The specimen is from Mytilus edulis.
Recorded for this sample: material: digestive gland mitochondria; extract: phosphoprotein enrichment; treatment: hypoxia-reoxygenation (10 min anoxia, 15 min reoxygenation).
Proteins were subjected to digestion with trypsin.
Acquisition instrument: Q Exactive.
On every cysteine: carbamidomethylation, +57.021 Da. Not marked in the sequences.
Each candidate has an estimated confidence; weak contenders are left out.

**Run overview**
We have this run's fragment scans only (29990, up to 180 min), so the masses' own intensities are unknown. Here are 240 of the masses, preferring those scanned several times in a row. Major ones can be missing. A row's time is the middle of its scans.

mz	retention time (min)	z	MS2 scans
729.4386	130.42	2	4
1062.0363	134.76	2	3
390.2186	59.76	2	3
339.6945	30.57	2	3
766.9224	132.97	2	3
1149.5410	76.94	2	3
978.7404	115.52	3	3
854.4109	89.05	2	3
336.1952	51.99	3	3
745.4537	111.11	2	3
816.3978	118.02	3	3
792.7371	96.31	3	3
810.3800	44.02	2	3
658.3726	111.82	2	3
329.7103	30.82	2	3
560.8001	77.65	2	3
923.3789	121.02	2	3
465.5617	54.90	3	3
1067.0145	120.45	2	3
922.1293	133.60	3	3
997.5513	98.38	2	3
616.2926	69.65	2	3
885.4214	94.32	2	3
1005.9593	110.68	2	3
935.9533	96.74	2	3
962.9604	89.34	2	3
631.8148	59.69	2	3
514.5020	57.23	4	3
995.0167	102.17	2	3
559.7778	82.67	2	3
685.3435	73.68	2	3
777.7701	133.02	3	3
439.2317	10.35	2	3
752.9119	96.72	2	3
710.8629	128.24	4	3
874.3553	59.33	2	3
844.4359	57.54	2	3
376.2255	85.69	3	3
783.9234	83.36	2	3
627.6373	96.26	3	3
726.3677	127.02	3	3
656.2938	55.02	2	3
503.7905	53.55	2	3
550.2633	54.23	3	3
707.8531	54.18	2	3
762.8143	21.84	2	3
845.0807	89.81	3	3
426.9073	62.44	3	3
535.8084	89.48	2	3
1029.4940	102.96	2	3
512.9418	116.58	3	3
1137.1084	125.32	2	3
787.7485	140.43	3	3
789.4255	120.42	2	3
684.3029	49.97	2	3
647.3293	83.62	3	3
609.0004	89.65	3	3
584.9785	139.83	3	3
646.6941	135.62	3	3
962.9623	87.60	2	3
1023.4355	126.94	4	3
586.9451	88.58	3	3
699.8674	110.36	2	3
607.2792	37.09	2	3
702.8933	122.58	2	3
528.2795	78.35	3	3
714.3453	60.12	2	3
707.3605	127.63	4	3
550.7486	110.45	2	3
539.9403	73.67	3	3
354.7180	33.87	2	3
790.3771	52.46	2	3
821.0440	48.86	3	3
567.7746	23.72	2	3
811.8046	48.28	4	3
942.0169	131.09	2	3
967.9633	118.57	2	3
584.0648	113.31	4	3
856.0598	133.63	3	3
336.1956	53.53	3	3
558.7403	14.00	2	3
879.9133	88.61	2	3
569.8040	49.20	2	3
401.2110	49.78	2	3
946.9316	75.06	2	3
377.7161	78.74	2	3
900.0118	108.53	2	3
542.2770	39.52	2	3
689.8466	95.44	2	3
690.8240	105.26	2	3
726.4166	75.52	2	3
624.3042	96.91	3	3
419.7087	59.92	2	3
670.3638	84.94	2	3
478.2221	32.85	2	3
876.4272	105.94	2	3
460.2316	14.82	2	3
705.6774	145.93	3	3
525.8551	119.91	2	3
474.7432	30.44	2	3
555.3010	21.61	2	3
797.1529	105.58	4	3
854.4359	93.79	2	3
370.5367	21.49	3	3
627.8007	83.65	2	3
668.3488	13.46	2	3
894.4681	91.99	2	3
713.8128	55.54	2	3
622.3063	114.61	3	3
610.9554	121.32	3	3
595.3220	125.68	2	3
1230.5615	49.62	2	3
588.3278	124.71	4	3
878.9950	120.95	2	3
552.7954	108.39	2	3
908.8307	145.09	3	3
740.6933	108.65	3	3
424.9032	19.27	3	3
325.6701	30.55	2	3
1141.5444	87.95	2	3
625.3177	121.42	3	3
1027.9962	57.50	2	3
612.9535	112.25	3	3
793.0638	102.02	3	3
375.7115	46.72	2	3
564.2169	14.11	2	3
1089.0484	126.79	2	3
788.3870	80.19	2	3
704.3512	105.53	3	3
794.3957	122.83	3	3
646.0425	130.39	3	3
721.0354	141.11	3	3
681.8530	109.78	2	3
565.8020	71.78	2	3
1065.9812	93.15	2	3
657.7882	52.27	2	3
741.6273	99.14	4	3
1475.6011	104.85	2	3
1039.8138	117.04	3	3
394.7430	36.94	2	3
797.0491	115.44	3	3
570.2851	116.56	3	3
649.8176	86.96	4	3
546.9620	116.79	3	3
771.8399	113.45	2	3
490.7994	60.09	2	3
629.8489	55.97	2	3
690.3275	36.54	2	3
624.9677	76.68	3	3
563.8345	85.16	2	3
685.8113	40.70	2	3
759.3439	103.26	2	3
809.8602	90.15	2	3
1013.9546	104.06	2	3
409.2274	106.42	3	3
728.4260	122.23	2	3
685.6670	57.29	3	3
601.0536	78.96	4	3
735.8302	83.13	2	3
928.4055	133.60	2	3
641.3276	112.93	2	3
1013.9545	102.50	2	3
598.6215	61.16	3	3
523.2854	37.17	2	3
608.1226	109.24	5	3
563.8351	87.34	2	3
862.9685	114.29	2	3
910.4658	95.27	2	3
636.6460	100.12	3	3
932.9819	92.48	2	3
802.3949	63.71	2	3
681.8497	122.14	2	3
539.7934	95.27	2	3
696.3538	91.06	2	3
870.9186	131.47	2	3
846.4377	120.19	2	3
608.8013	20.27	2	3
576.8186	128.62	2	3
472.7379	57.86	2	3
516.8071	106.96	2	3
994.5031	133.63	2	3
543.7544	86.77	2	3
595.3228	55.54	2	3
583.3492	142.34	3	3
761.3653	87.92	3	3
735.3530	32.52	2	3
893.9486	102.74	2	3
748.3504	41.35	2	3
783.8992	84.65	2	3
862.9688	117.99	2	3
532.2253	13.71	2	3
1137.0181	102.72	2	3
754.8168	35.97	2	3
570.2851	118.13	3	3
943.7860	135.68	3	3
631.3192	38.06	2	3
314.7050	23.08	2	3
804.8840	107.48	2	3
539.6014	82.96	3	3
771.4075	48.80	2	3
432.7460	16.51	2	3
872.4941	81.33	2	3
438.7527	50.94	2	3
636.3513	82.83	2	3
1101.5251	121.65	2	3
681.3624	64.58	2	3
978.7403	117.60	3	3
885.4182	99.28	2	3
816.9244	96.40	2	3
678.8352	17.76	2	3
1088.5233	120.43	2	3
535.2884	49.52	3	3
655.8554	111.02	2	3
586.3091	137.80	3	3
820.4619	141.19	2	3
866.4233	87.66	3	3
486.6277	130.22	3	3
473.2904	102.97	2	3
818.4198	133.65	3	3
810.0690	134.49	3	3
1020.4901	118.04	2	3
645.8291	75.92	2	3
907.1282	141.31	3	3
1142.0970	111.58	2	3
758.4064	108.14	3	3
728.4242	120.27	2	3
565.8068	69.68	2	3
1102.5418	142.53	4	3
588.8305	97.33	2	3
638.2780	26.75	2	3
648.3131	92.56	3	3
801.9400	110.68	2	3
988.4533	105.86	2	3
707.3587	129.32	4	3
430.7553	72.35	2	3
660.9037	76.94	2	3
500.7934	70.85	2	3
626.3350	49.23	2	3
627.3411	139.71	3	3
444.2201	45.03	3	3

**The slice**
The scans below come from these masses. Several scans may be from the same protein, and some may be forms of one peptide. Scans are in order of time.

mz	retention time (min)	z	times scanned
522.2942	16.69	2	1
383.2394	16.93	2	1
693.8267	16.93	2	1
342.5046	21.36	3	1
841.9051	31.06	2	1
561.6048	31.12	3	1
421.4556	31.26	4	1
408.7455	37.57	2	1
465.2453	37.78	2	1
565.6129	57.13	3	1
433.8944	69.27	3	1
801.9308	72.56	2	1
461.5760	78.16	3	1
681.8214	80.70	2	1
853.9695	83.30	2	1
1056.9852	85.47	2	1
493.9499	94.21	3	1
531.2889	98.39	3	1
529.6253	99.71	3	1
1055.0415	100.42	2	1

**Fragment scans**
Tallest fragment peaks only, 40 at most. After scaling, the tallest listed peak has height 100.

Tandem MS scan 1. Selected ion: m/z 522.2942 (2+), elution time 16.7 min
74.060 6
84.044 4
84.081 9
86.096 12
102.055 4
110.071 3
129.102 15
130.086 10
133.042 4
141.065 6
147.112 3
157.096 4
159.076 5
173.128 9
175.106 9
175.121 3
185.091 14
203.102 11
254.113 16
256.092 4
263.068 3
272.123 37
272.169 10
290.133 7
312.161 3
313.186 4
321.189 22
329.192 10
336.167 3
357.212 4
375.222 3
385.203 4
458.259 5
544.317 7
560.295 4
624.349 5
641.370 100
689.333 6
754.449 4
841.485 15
Peptide candidates: {"TTSIPSKPGR": "confident"}
From: Integrin alpha second immunoglobulin-like domain-containing protein (MEDL_62711, A0A8S3UYC4)
Peak annotations: 175.121 -> y(1); 329.192 -> y(3); 544.317 -> y(5); 641.370 -> y(6); 321.189 -> y(6)++; 754.449 -> y(7); 841.485 -> y(8); 203.102 -> b(2); 290.133 -> b(3); 312.161 -> y(3)-NH3; 624.349 -> y(6)-NH3; 185.091 -> b(2)-H2O; 272.123 -> b(3)-H2O; 385.203 -> b(4)-H2O; 74.060 -> a(1); 175.106 -> a(2); 313.186 -> int(PSK); 84.081 -> imm K-NH3; 86.096 -> imm L/I

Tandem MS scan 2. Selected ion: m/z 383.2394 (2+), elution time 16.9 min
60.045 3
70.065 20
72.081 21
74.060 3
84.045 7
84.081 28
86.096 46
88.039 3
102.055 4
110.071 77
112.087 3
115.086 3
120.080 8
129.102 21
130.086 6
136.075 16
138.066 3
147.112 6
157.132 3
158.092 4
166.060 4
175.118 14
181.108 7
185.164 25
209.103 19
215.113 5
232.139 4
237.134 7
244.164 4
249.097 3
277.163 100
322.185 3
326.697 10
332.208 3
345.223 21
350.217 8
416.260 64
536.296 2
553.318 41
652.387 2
Peptide candidates: {"LVHAIGR": "confident"}
From: Integrin alpha second immunoglobulin-like domain-containing protein (MEDL_62711, A0A8S3UYC4)
Peak annotations: 175.118 -> y(1); 232.139 -> y(2); 345.223 -> y(3); 416.260 -> y(4); 553.318 -> y(5); 277.163 -> y(5)++; 652.387 -> y(6); 326.697 -> y(6)++; 350.217 -> b(3); 158.092 -> y(1)-NH3; 215.113 -> y(2)-NH3; 536.296 -> y(5)-NH3; 332.208 -> b(3)-H2O; 185.164 -> a(2); 181.108 -> int(HA-CO); 209.103 -> int(HA); 237.134 -> int(VH); 322.185 -> int(HAI); 72.081 -> imm V; 86.096 -> imm L/I; 110.071 -> imm H; 112.087 -> imm R-NH3

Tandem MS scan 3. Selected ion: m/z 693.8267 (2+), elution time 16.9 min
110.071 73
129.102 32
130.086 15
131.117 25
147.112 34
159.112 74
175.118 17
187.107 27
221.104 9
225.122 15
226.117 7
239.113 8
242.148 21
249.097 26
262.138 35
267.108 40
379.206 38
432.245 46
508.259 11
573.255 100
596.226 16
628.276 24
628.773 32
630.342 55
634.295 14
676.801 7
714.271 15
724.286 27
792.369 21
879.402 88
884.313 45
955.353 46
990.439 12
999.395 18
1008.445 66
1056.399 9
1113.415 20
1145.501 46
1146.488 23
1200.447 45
Peptide candidates: {"IQHESGTSDGLDK": "confident"}
From: PIK3R1_2_3 (MEDL_24458, A0A8S3S046)
Peak annotations: 147.112 -> y(1); 262.138 -> y(2); 432.245 -> y(4); 634.295 -> y(6); 792.369 -> y(8); 879.402 -> y(9); 1008.445 -> y(10); 1145.501 -> y(11); 573.255 -> y(11)++; 242.148 -> b(2); 379.206 -> b(3); 129.102 -> y(1)-H2O; 130.086 -> y(1)-NH3; 990.439 -> y(10)-H2O; 628.276 -> y(12)-H2O++; 628.773 -> y(12)-NH3++; 225.122 -> b(2)-NH3; 239.113 -> int(HE-CO); 249.097 -> int(HE-H2O); 267.108 -> int(HE); 110.071 -> imm H

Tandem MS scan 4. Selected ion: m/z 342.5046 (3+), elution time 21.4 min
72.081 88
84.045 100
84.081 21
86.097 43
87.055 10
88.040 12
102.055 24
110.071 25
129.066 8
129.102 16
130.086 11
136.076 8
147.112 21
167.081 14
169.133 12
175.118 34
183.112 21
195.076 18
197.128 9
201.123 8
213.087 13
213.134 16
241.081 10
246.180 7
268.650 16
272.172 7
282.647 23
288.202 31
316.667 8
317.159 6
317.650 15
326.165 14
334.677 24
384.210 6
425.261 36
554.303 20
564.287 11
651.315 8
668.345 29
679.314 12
Peptide candidates: {"EEVNEHLR": "confident"}
From: PIK3R1_2_3 (MEDL_24458, A0A8S3S046)
Peak annotations: 175.118 -> y(1); 288.202 -> y(2); 425.261 -> y(3); 213.134 -> y(3)++; 554.303 -> y(4); 668.345 -> y(5); 334.677 -> y(5)++; 384.210 -> y(6)++; 268.650 -> y(4)-H2O++; 651.315 -> y(5)-NH3; 326.165 -> y(5)-NH3++; 241.081 -> b(2)-H2O; 102.055 -> a(1); 72.081 -> imm V; 84.045 -> imm E-H2O; 86.097 -> imm L/I; 87.055 -> imm N; 110.071 -> imm H

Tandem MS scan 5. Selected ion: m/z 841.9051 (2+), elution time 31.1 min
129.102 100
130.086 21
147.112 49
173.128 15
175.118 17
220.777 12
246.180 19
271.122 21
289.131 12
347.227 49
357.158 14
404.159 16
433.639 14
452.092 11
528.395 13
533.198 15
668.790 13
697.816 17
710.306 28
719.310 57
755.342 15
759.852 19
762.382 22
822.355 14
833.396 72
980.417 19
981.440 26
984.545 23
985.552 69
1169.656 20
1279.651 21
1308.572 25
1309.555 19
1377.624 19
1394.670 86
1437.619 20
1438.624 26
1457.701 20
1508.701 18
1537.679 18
Peptide candidates: {"CKDEQYRPCVTVK": "confident"}
From: Integrin alpha second immunoglobulin-like domain-containing protein (MEDL_62711, A0A8S3UYC4)
Peak annotations: 147.112 -> y(1); 246.180 -> y(2); 347.227 -> y(3); 1279.651 -> y(10); 1394.670 -> y(11); 289.131 -> b(2); 404.159 -> b(3); 533.198 -> b(4); 980.417 -> b(7); 668.790 -> b(10)++; 1437.619 -> b(11); 719.310 -> b(11)++; 129.102 -> y(1)-H2O; 130.086 -> y(1)-NH3; 1377.624 -> y(11)-NH3; 271.122 -> b(2)-H2O; 710.306 -> b(11)-H2O++; 759.852 -> b(12)-H2O++; 833.396 -> prec-NH3++; 357.158 -> int(PCV); 1438.624 -> b(11) iso1

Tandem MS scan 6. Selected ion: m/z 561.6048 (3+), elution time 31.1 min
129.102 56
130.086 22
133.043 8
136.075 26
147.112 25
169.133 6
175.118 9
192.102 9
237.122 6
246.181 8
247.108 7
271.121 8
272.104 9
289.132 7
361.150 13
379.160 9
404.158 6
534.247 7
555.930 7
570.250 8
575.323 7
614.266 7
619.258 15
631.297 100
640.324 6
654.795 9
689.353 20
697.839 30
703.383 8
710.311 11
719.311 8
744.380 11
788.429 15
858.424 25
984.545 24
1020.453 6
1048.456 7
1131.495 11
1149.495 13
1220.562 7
Same neutral mass as scan 5, in a different charge state and at about the same time. The peaks in common include that scan's b(2), b(3), b(11)++, y(1) and y(2).
Peptide candidates: {"CKDEQYRPCVTVK": "confident"}
From: Integrin alpha second immunoglobulin-like domain-containing protein (MEDL_62711, A0A8S3UYC4)
Peak annotations: 147.112 -> y(1); 246.181 -> y(2); 703.383 -> y(6); 640.324 -> y(10)++; 697.839 -> y(11)++; 289.132 -> b(2); 404.158 -> b(3); 619.258 -> b(9)++; 719.311 -> b(11)++; 129.102 -> y(1)-H2O; 130.086 -> y(1)-NH3; 271.121 -> b(2)-H2O; 272.104 -> b(2)-NH3; 710.311 -> b(11)-H2O++; 133.043 -> a(1); 555.930 -> prec-NH3+++; 136.075 -> imm Y

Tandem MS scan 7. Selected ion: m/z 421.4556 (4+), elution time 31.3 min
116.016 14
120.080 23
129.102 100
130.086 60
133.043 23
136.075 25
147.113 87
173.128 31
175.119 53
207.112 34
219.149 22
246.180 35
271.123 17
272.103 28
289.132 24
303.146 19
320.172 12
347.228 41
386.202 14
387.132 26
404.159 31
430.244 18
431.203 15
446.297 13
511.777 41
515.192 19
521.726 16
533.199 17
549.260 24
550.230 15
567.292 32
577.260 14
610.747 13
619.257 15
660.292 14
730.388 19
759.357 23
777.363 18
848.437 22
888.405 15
Same neutral mass as scan 6, in a different charge state and at about the same time. The peaks in common include that scan's b(2), b(3), b(9)++, y(1) and y(2).
Peptide candidates: {"CKDEQYRPCVTVK": "confident"}
From: Integrin alpha second immunoglobulin-like domain-containing protein (MEDL_62711, A0A8S3UYC4)
Peak annotations: 147.113 -> y(1); 246.180 -> y(2); 347.228 -> y(3); 446.297 -> y(4); 430.244 -> y(7)++; 511.777 -> y(8)++; 289.132 -> b(2); 404.159 -> b(3); 533.199 -> b(4); 619.257 -> b(9)++; 129.102 -> y(1)-H2O; 130.086 -> y(1)-NH3; 567.292 -> y(9)-NH3++; 271.123 -> b(2)-H2O; 272.103 -> b(2)-NH3; 387.132 -> b(3)-NH3; 515.192 -> b(4)-H2O; 610.747 -> b(9)-NH3++; 133.043 -> a(1); 320.172 -> int(YR); 136.075 -> imm Y

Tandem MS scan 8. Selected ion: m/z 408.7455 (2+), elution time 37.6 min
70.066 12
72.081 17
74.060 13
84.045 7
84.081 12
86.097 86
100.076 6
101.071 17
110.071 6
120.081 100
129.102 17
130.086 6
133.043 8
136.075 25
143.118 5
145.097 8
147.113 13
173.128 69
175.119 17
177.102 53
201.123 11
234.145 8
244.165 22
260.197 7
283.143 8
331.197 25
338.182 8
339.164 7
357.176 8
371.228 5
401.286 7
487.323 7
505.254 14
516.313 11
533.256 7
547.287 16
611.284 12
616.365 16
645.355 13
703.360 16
Peptide candidates: {"TVEVQLK": "fairly confident"}
From: GPR89 (MEDL_41809, A0A8S3TD72)
Peak annotations: 147.113 -> y(1); 260.197 -> y(2); 487.323 -> y(4); 244.165 -> y(4)++; 616.365 -> y(5); 201.123 -> b(2); 129.102 -> y(1)-H2O; 130.086 -> y(1)-NH3; 371.228 -> y(3)-NH3; 74.060 -> a(1); 173.128 -> a(2); 339.164 -> int(EVQ-H2O); 357.176 -> int(EVQ); 72.081 -> imm V; 84.045 -> imm E-H2O; 84.081 -> imm K-NH3; 86.097 -> imm L/I; 101.071 -> imm Q

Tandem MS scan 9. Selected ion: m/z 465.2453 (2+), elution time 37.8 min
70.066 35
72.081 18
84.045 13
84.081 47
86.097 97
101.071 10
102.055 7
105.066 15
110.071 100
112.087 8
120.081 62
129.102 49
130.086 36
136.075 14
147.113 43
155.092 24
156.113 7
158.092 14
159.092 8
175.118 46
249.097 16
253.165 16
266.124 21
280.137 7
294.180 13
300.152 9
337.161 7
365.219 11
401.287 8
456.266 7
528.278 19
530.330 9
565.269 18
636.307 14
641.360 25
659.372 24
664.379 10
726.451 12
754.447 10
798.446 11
Peptide candidates: {"HQALDAFK": "confident"}
From: PIK3R1_2_3 (MEDL_24458, A0A8S3S046)
Peak annotations: 147.113 -> y(1); 294.180 -> y(2); 365.219 -> y(3); 266.124 -> b(2); 337.161 -> b(3); 565.269 -> b(5); 636.307 -> b(6); 129.102 -> y(1)-H2O; 130.086 -> y(1)-NH3; 249.097 -> b(2)-NH3; 84.045 -> imm Q-NH3; 84.081 -> imm K-NH3; 86.097 -> imm L/I; 101.071 -> imm Q; 110.071 -> imm H; 120.081 -> imm F

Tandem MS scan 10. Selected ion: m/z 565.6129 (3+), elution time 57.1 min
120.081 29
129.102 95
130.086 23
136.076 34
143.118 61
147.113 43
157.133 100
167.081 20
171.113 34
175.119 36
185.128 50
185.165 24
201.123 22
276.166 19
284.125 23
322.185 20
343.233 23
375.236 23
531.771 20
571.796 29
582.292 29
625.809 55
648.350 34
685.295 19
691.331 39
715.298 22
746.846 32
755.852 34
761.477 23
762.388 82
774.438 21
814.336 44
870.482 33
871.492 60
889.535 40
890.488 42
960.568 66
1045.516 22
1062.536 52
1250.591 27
Peptide candidates: {"ALEMSTGDKNCLVTR": "confident"}
From: Outer dynein arm-docking complex subunit 4 (MEDL_62167, A0A8S3UY54)
Peak annotations: 175.119 -> y(1); 276.166 -> y(2); 375.236 -> y(3); 648.350 -> y(5); 762.388 -> y(6); 890.488 -> y(7); 1062.536 -> y(9); 531.771 -> y(9)++; 582.292 -> y(10)++; 625.809 -> y(11)++; 691.331 -> y(12)++; 755.852 -> y(13)++; 185.128 -> b(2); 1045.516 -> y(9)-NH3; 746.846 -> y(13)-H2O++; 157.133 -> a(2); 201.123 -> int(VT)
Looks chimeric with: AVAGATSTLVLK (2+, m/z 565.84): 147.113 -> y(1); 171.113 -> b(2); 761.477 -> y(7); 871.492 -> b(10); 889.535 -> y(9); 960.568 -> y(10)

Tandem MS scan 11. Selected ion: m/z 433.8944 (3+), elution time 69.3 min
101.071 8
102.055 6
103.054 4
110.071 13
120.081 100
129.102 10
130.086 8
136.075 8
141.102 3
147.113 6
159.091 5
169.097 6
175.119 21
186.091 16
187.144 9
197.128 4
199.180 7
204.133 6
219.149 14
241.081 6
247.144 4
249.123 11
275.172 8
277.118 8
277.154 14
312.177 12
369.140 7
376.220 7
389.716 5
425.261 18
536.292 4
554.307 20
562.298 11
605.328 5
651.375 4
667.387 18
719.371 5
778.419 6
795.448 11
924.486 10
Peptide candidates: {"VFEEQLELHR": "confident"}
From: PIK3R1_2_3 (MEDL_24458, A0A8S3S046)
Peak annotations: 175.119 -> y(1); 312.177 -> y(2); 425.261 -> y(3); 554.307 -> y(4); 667.387 -> y(5); 795.448 -> y(6); 924.486 -> y(7); 247.144 -> b(2); 536.292 -> y(4)-H2O; 778.419 -> y(6)-NH3; 389.716 -> y(6)-NH3++; 219.149 -> a(2); 249.123 -> int(FE-CO); 277.118 -> int(FE); 101.071 -> imm Q; 102.055 -> imm E; 110.071 -> imm H; 120.081 -> imm F

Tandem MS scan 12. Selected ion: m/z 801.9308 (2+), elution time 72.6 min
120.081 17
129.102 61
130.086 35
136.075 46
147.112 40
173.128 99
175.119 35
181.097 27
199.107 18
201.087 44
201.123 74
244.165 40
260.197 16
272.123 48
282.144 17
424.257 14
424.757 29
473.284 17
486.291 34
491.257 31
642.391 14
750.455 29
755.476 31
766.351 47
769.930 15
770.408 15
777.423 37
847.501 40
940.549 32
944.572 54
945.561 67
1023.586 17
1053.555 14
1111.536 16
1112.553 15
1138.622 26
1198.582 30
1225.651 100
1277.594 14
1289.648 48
Peptide candidates: {"SLISDM(+15.99)NALRPEIK": "confident"}
From: PIK3R1_2_3 (MEDL_24458, A0A8S3S046)
Peak annotations: 147.112 -> y(1); 260.197 -> y(2); 486.291 -> y(4); 642.391 -> y(5); 755.476 -> y(6); 940.549 -> y(8); 1289.648 -> y(11); 201.123 -> b(2); 129.102 -> y(1)-H2O; 130.086 -> y(1)-NH3; 1023.586 -> y(9)-CH4SO; 1138.622 -> y(10)-CH4SO; 1225.651 -> y(11)-CH4SO; 173.128 -> a(2); 769.930 -> prec-CH4SO++

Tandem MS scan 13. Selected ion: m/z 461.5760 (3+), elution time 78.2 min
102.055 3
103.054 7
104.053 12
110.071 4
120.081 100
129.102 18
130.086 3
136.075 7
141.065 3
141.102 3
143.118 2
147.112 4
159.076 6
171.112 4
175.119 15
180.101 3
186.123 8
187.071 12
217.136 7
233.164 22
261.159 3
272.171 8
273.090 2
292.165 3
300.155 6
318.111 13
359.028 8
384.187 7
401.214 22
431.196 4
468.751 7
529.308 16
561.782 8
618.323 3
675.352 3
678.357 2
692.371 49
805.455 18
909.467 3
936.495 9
Peptide candidates: {"FLGEMIYKPER": "confident"}
From: Integrin alpha second immunoglobulin-like domain-containing protein (MEDL_62711, A0A8S3UYC4)
Peak annotations: 175.119 -> y(1); 401.214 -> y(3); 529.308 -> y(4); 692.371 -> y(5); 805.455 -> y(6); 936.495 -> y(7); 468.751 -> y(7)++; 561.782 -> y(9)++; 618.323 -> y(10)++; 261.159 -> b(2); 384.187 -> y(3)-NH3; 233.164 -> a(2); 143.118 -> int(LG-CO); 159.076 -> int(GE-CO); 171.112 -> int(LG); 187.071 -> int(GE); 292.165 -> int(YK); 300.155 -> int(LGE); 318.111 -> int(GEM); 431.196 -> int(LGEM); 102.055 -> imm E; 104.053 -> imm M; 120.081 -> imm F; 136.075 -> imm Y

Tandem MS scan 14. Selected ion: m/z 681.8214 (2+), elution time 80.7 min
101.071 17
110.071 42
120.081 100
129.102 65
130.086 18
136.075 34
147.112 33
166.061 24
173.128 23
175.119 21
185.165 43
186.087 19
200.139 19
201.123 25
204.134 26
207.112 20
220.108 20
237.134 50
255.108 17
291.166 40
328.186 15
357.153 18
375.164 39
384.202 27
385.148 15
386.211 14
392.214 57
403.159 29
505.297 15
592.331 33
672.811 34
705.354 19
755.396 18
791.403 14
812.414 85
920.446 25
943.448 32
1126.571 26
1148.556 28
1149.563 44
Peptide candidates: {"QGSFMGYSITSGK": "confident"}
From: Integrin alpha second immunoglobulin-like domain-containing protein (MEDL_62711, A0A8S3UYC4)
Peak annotations: 147.112 -> y(1); 204.134 -> y(2); 291.166 -> y(3); 392.214 -> y(4); 505.297 -> y(5); 592.331 -> y(6); 755.396 -> y(7); 812.414 -> y(8); 943.448 -> y(9); 186.087 -> b(2); 129.102 -> y(1)-H2O; 130.086 -> y(1)-NH3; 255.108 -> b(3)-H2O; 403.159 -> b(4)-NH3; 101.071 -> a(1); 672.811 -> prec-H2O++; 173.128 -> int(SI-CO); 201.123 -> int(SI); 120.081 -> imm F; 136.075 -> imm Y

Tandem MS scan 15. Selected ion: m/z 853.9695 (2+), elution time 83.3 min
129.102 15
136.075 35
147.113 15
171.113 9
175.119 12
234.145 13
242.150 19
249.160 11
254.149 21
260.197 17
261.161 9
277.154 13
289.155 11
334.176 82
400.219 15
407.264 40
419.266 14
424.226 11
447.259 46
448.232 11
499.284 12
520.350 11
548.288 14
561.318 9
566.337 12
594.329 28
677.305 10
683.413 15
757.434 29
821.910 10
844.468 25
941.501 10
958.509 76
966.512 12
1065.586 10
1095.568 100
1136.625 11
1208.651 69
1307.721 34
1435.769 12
Peptide candidates: {"GTIQVLHNSPVISWR": "confident"}
From: Integrin alpha second immunoglobulin-like domain-containing protein (MEDL_62711, A0A8S3UYC4)
Peak annotations: 175.119 -> y(1); 448.232 -> y(3); 561.318 -> y(4); 757.434 -> y(6); 844.468 -> y(7); 958.509 -> y(8); 1095.568 -> y(9); 548.288 -> y(9)++; 1208.651 -> y(10); 1307.721 -> y(11); 1435.769 -> y(12); 400.219 -> b(4); 499.284 -> b(5); 254.149 -> b(3)-H2O; 242.150 -> int(IQ)

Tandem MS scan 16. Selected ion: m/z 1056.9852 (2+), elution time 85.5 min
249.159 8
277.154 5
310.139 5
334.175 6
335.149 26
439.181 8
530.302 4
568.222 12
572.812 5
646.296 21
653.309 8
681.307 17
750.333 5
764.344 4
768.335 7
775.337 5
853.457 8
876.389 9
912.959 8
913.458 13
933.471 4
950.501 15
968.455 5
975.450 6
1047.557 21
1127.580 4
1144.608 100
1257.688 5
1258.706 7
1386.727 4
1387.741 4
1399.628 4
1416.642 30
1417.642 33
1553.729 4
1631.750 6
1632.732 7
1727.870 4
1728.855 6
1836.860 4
Peptide candidates: {"YIGFSQPTNEVTEPVDCR isolated at M+1": "tentative", "YIGFSQ(+0.98)PTNEVTEPVDCR": "doubtful", "YIGFSQPTN(+0.98)EVTEPVDCR": "doubtful"}
From: Integrin alpha second immunoglobulin-like domain-containing protein (MEDL_62711, A0A8S3UYC4)
Peak annotations under the best match: 335.149 -> y(2); 646.296 -> y(5); 775.337 -> y(6); 876.389 -> y(7); 975.450 -> y(8); 1416.642 -> y(12); 277.154 -> b(2); 334.175 -> b(3); 764.344 -> y(13)-NH3++; 249.159 -> a(2); 1417.642 -> y(12) iso1

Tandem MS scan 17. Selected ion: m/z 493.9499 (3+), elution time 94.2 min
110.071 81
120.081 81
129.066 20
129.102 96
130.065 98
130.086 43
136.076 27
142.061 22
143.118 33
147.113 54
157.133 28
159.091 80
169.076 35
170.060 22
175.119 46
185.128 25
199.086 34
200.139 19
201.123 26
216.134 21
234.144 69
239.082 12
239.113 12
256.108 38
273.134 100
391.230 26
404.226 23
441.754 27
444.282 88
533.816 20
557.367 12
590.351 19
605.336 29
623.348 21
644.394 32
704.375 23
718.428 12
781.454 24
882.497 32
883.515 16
Peptide candidates: {"NWLAITHSLPISK": "confident"}
From: Alpha-1,3-glucosyltransferase (MEDL_8879, A0A8S3QGR0)
Peak annotations: 147.113 -> y(1); 234.144 -> y(2); 444.282 -> y(4); 557.367 -> y(5); 644.394 -> y(6); 781.454 -> y(7); 391.230 -> y(7)++; 882.497 -> y(8); 441.754 -> y(8)++; 533.816 -> y(10)++; 590.351 -> y(11)++; 129.102 -> y(1)-H2O; 130.086 -> y(1)-NH3; 216.134 -> y(2)-H2O; 273.134 -> a(2); 157.133 -> int(LA-CO); 185.128 -> int(LA); 201.123 -> int(SL); 239.113 -> int(TH); 110.071 -> imm H; 159.091 -> imm W

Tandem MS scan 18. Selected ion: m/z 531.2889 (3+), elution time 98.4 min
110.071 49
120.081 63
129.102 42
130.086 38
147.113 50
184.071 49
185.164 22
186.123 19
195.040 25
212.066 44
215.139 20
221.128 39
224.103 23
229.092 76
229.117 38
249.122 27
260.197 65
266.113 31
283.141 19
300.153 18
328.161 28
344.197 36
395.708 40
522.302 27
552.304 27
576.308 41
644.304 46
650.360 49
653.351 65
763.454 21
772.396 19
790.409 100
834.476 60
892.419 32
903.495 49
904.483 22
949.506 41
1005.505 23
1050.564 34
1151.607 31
Peptide candidates: {"NNVLTFIHTYEIK": "confident"}
From: Integrin alpha second immunoglobulin-like domain-containing protein (MEDL_62711, A0A8S3UYC4)
Peak annotations: 147.113 -> y(1); 260.197 -> y(2); 552.304 -> y(4); 653.351 -> y(5); 790.409 -> y(6); 395.708 -> y(6)++; 903.495 -> y(7); 1050.564 -> y(8); 1151.607 -> y(9); 576.308 -> y(9)++; 229.092 -> b(2); 328.161 -> b(3); 129.102 -> y(1)-H2O; 130.086 -> y(1)-NH3; 772.396 -> y(6)-H2O; 212.066 -> b(2)-NH3; 215.139 -> int(LT); 221.128 -> int(TF-CO); 249.122 -> int(TF); 110.071 -> imm H; 120.081 -> imm F

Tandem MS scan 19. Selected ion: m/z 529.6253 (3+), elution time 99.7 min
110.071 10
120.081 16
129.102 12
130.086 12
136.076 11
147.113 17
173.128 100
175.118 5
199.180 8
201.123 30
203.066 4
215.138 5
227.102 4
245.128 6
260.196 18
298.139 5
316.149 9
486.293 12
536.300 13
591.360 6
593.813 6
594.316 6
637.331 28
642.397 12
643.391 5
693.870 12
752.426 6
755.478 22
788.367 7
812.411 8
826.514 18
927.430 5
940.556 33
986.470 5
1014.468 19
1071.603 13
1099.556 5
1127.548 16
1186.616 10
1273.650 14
Relative to scan 12, the neutral mass is about 15.99 Da lighter. Recurring here: scan 12's b(2), y(1), y(2), y(4), y(5), y(6) and y(8). Shifted by that mass: that scan's y(11) to 1273.650.
Peptide candidates: {"SLISDMNALRPEIK": "confident"}
From: PIK3R1_2_3 (MEDL_24458, A0A8S3S046)
Peak annotations: 147.113 -> y(1); 260.196 -> y(2); 486.293 -> y(4); 642.397 -> y(5); 755.478 -> y(6); 826.514 -> y(7); 940.556 -> y(8); 1071.603 -> y(9); 536.300 -> y(9)++; 1186.616 -> y(10); 593.813 -> y(10)++; 1273.650 -> y(11); 637.331 -> y(11)++; 693.870 -> y(12)++; 201.123 -> b(2); 129.102 -> y(1)-H2O; 130.086 -> y(1)-NH3; 173.128 -> a(2); 203.066 -> int(SD); 227.102 -> int(PE); 298.139 -> int(ISD-H2O); 316.149 -> int(ISD); 594.316 -> y(10)++ iso1

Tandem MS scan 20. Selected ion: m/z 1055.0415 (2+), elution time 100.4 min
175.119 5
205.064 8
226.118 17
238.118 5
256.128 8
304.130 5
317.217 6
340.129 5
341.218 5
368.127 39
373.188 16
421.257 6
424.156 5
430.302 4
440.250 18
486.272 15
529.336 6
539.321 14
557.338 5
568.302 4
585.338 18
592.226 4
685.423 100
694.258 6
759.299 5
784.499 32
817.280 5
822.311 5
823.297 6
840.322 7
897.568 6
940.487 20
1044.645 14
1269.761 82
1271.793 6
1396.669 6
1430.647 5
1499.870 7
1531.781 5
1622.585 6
Peptide candidates: {"M(+15.99)GYAGNTEPQFIVPSAIAVK": "confident"}
From: THBS2S (MEDL_64425, A0A8S3VH63)
Peak annotations: 317.217 -> y(3); 430.302 -> y(4); 685.423 -> y(7); 784.499 -> y(8); 897.568 -> y(9); 1044.645 -> y(10); 1269.761 -> y(12); 1499.870 -> y(14); 205.064 -> b(2); 368.127 -> b(3); 840.322 -> b(8); 304.130 -> b(3)-CH4SO; 592.226 -> b(6)-H2O; 694.258 -> b(7)-NH3; 822.311 -> b(8)-H2O; 823.297 -> b(8)-NH3; 340.129 -> a(3); 226.118 -> int(PQ); 238.118 -> int(PSA-H2O); 256.128 -> int(PSA); 373.188 -> int(PQF); 440.250 -> int(PSAIA); 486.272 -> int(PQFI); 539.321 -> int(PSAIAV); 585.338 -> int(PQFIV)

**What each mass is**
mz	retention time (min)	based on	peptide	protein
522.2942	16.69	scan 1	TTSIPSKPGR	Integrin alpha second immunoglobulin-like domain-containing protein (A0A8S3UYC4)
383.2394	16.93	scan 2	LVHAIGR	Integrin alpha second immunoglobulin-like domain-containing protein (A0A8S3UYC4)
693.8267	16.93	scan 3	IQHESGTSDGLDK	PIK3R1_2_3 (A0A8S3S046)
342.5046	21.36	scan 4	EEVNEHLR	PIK3R1_2_3 (A0A8S3S046)
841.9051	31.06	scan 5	CKDEQYRPCVTVK	Integrin alpha second immunoglobulin-like domain-containing protein (A0A8S3UYC4)
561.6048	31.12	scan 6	CKDEQYRPCVTVK	Integrin alpha second immunoglobulin-like domain-containing protein (A0A8S3UYC4)
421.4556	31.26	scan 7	CKDEQYRPCVTVK	Integrin alpha second immunoglobulin-like domain-containing protein (A0A8S3UYC4)
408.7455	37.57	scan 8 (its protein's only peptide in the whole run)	TVEVQLK	GPR89 (A0A8S3TD72) (rests on one peptide)
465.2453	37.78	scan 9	HQALDAFK	PIK3R1_2_3 (A0A8S3S046)
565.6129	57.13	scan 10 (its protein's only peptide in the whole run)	ALEMSTGDKNCLVTR	Outer dynein arm-docking complex subunit 4 (A0A8S3UY54) (rests on one peptide)
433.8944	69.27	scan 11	VFEEQLELHR	PIK3R1_2_3 (A0A8S3S046)
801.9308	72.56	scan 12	SLISDM(+15.99)NALRPEIK	PIK3R1_2_3 (A0A8S3S046)
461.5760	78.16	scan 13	FLGEMIYKPER	Integrin alpha second immunoglobulin-like domain-containing protein (A0A8S3UYC4)
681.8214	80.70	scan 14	QGSFMGYSITSGK	Integrin alpha second immunoglobulin-like domain-containing protein (A0A8S3UYC4)
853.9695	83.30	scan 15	GTIQVLHNSPVISWR	Integrin alpha second immunoglobulin-like domain-containing protein (A0A8S3UYC4)
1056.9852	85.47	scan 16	YIGFSQPTNEVTEPVDCR isolated at M+1 (modification uncertain)	Integrin alpha second immunoglobulin-like domain-containing protein (A0A8S3UYC4)
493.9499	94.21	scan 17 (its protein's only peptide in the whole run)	NWLAITHSLPISK	Alpha-1,3-glucosyltransferase (A0A8S3QGR0) (rests on one peptide)
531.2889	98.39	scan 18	NNVLTFIHTYEIK	Integrin alpha second immunoglobulin-like domain-containing protein (A0A8S3UYC4)
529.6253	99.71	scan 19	SLISDMNALRPEIK	PIK3R1_2_3 (A0A8S3S046)
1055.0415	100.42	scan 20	M(+15.99)GYAGNTEPQFIVPSAIAVK	THBS2S (A0A8S3VH63)

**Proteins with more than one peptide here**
- Scans 1, 2, 5, 6, 7, 13, 14, 15, 16 and 18: 8 peptides of Integrin alpha second immunoglobulin-like domain-containing protein (MEDL_62711, A0A8S3UYC4). These scans cover residues 105-111, 811-823, 1063-1075, 1102-1111, 1255-1272, 1374-1386, 1416-1430 and 1434-1444 of its 2659 residues.
- Scans 3, 4, 9, 11, 12 and 19: 5 peptides of PIK3R1_2_3 (MEDL_24458, A0A8S3S046). These scans cover residues 2197-2209, 2297-2304, 2432-2439, 2444-2453 and 2501-2514 of its 2672 residues.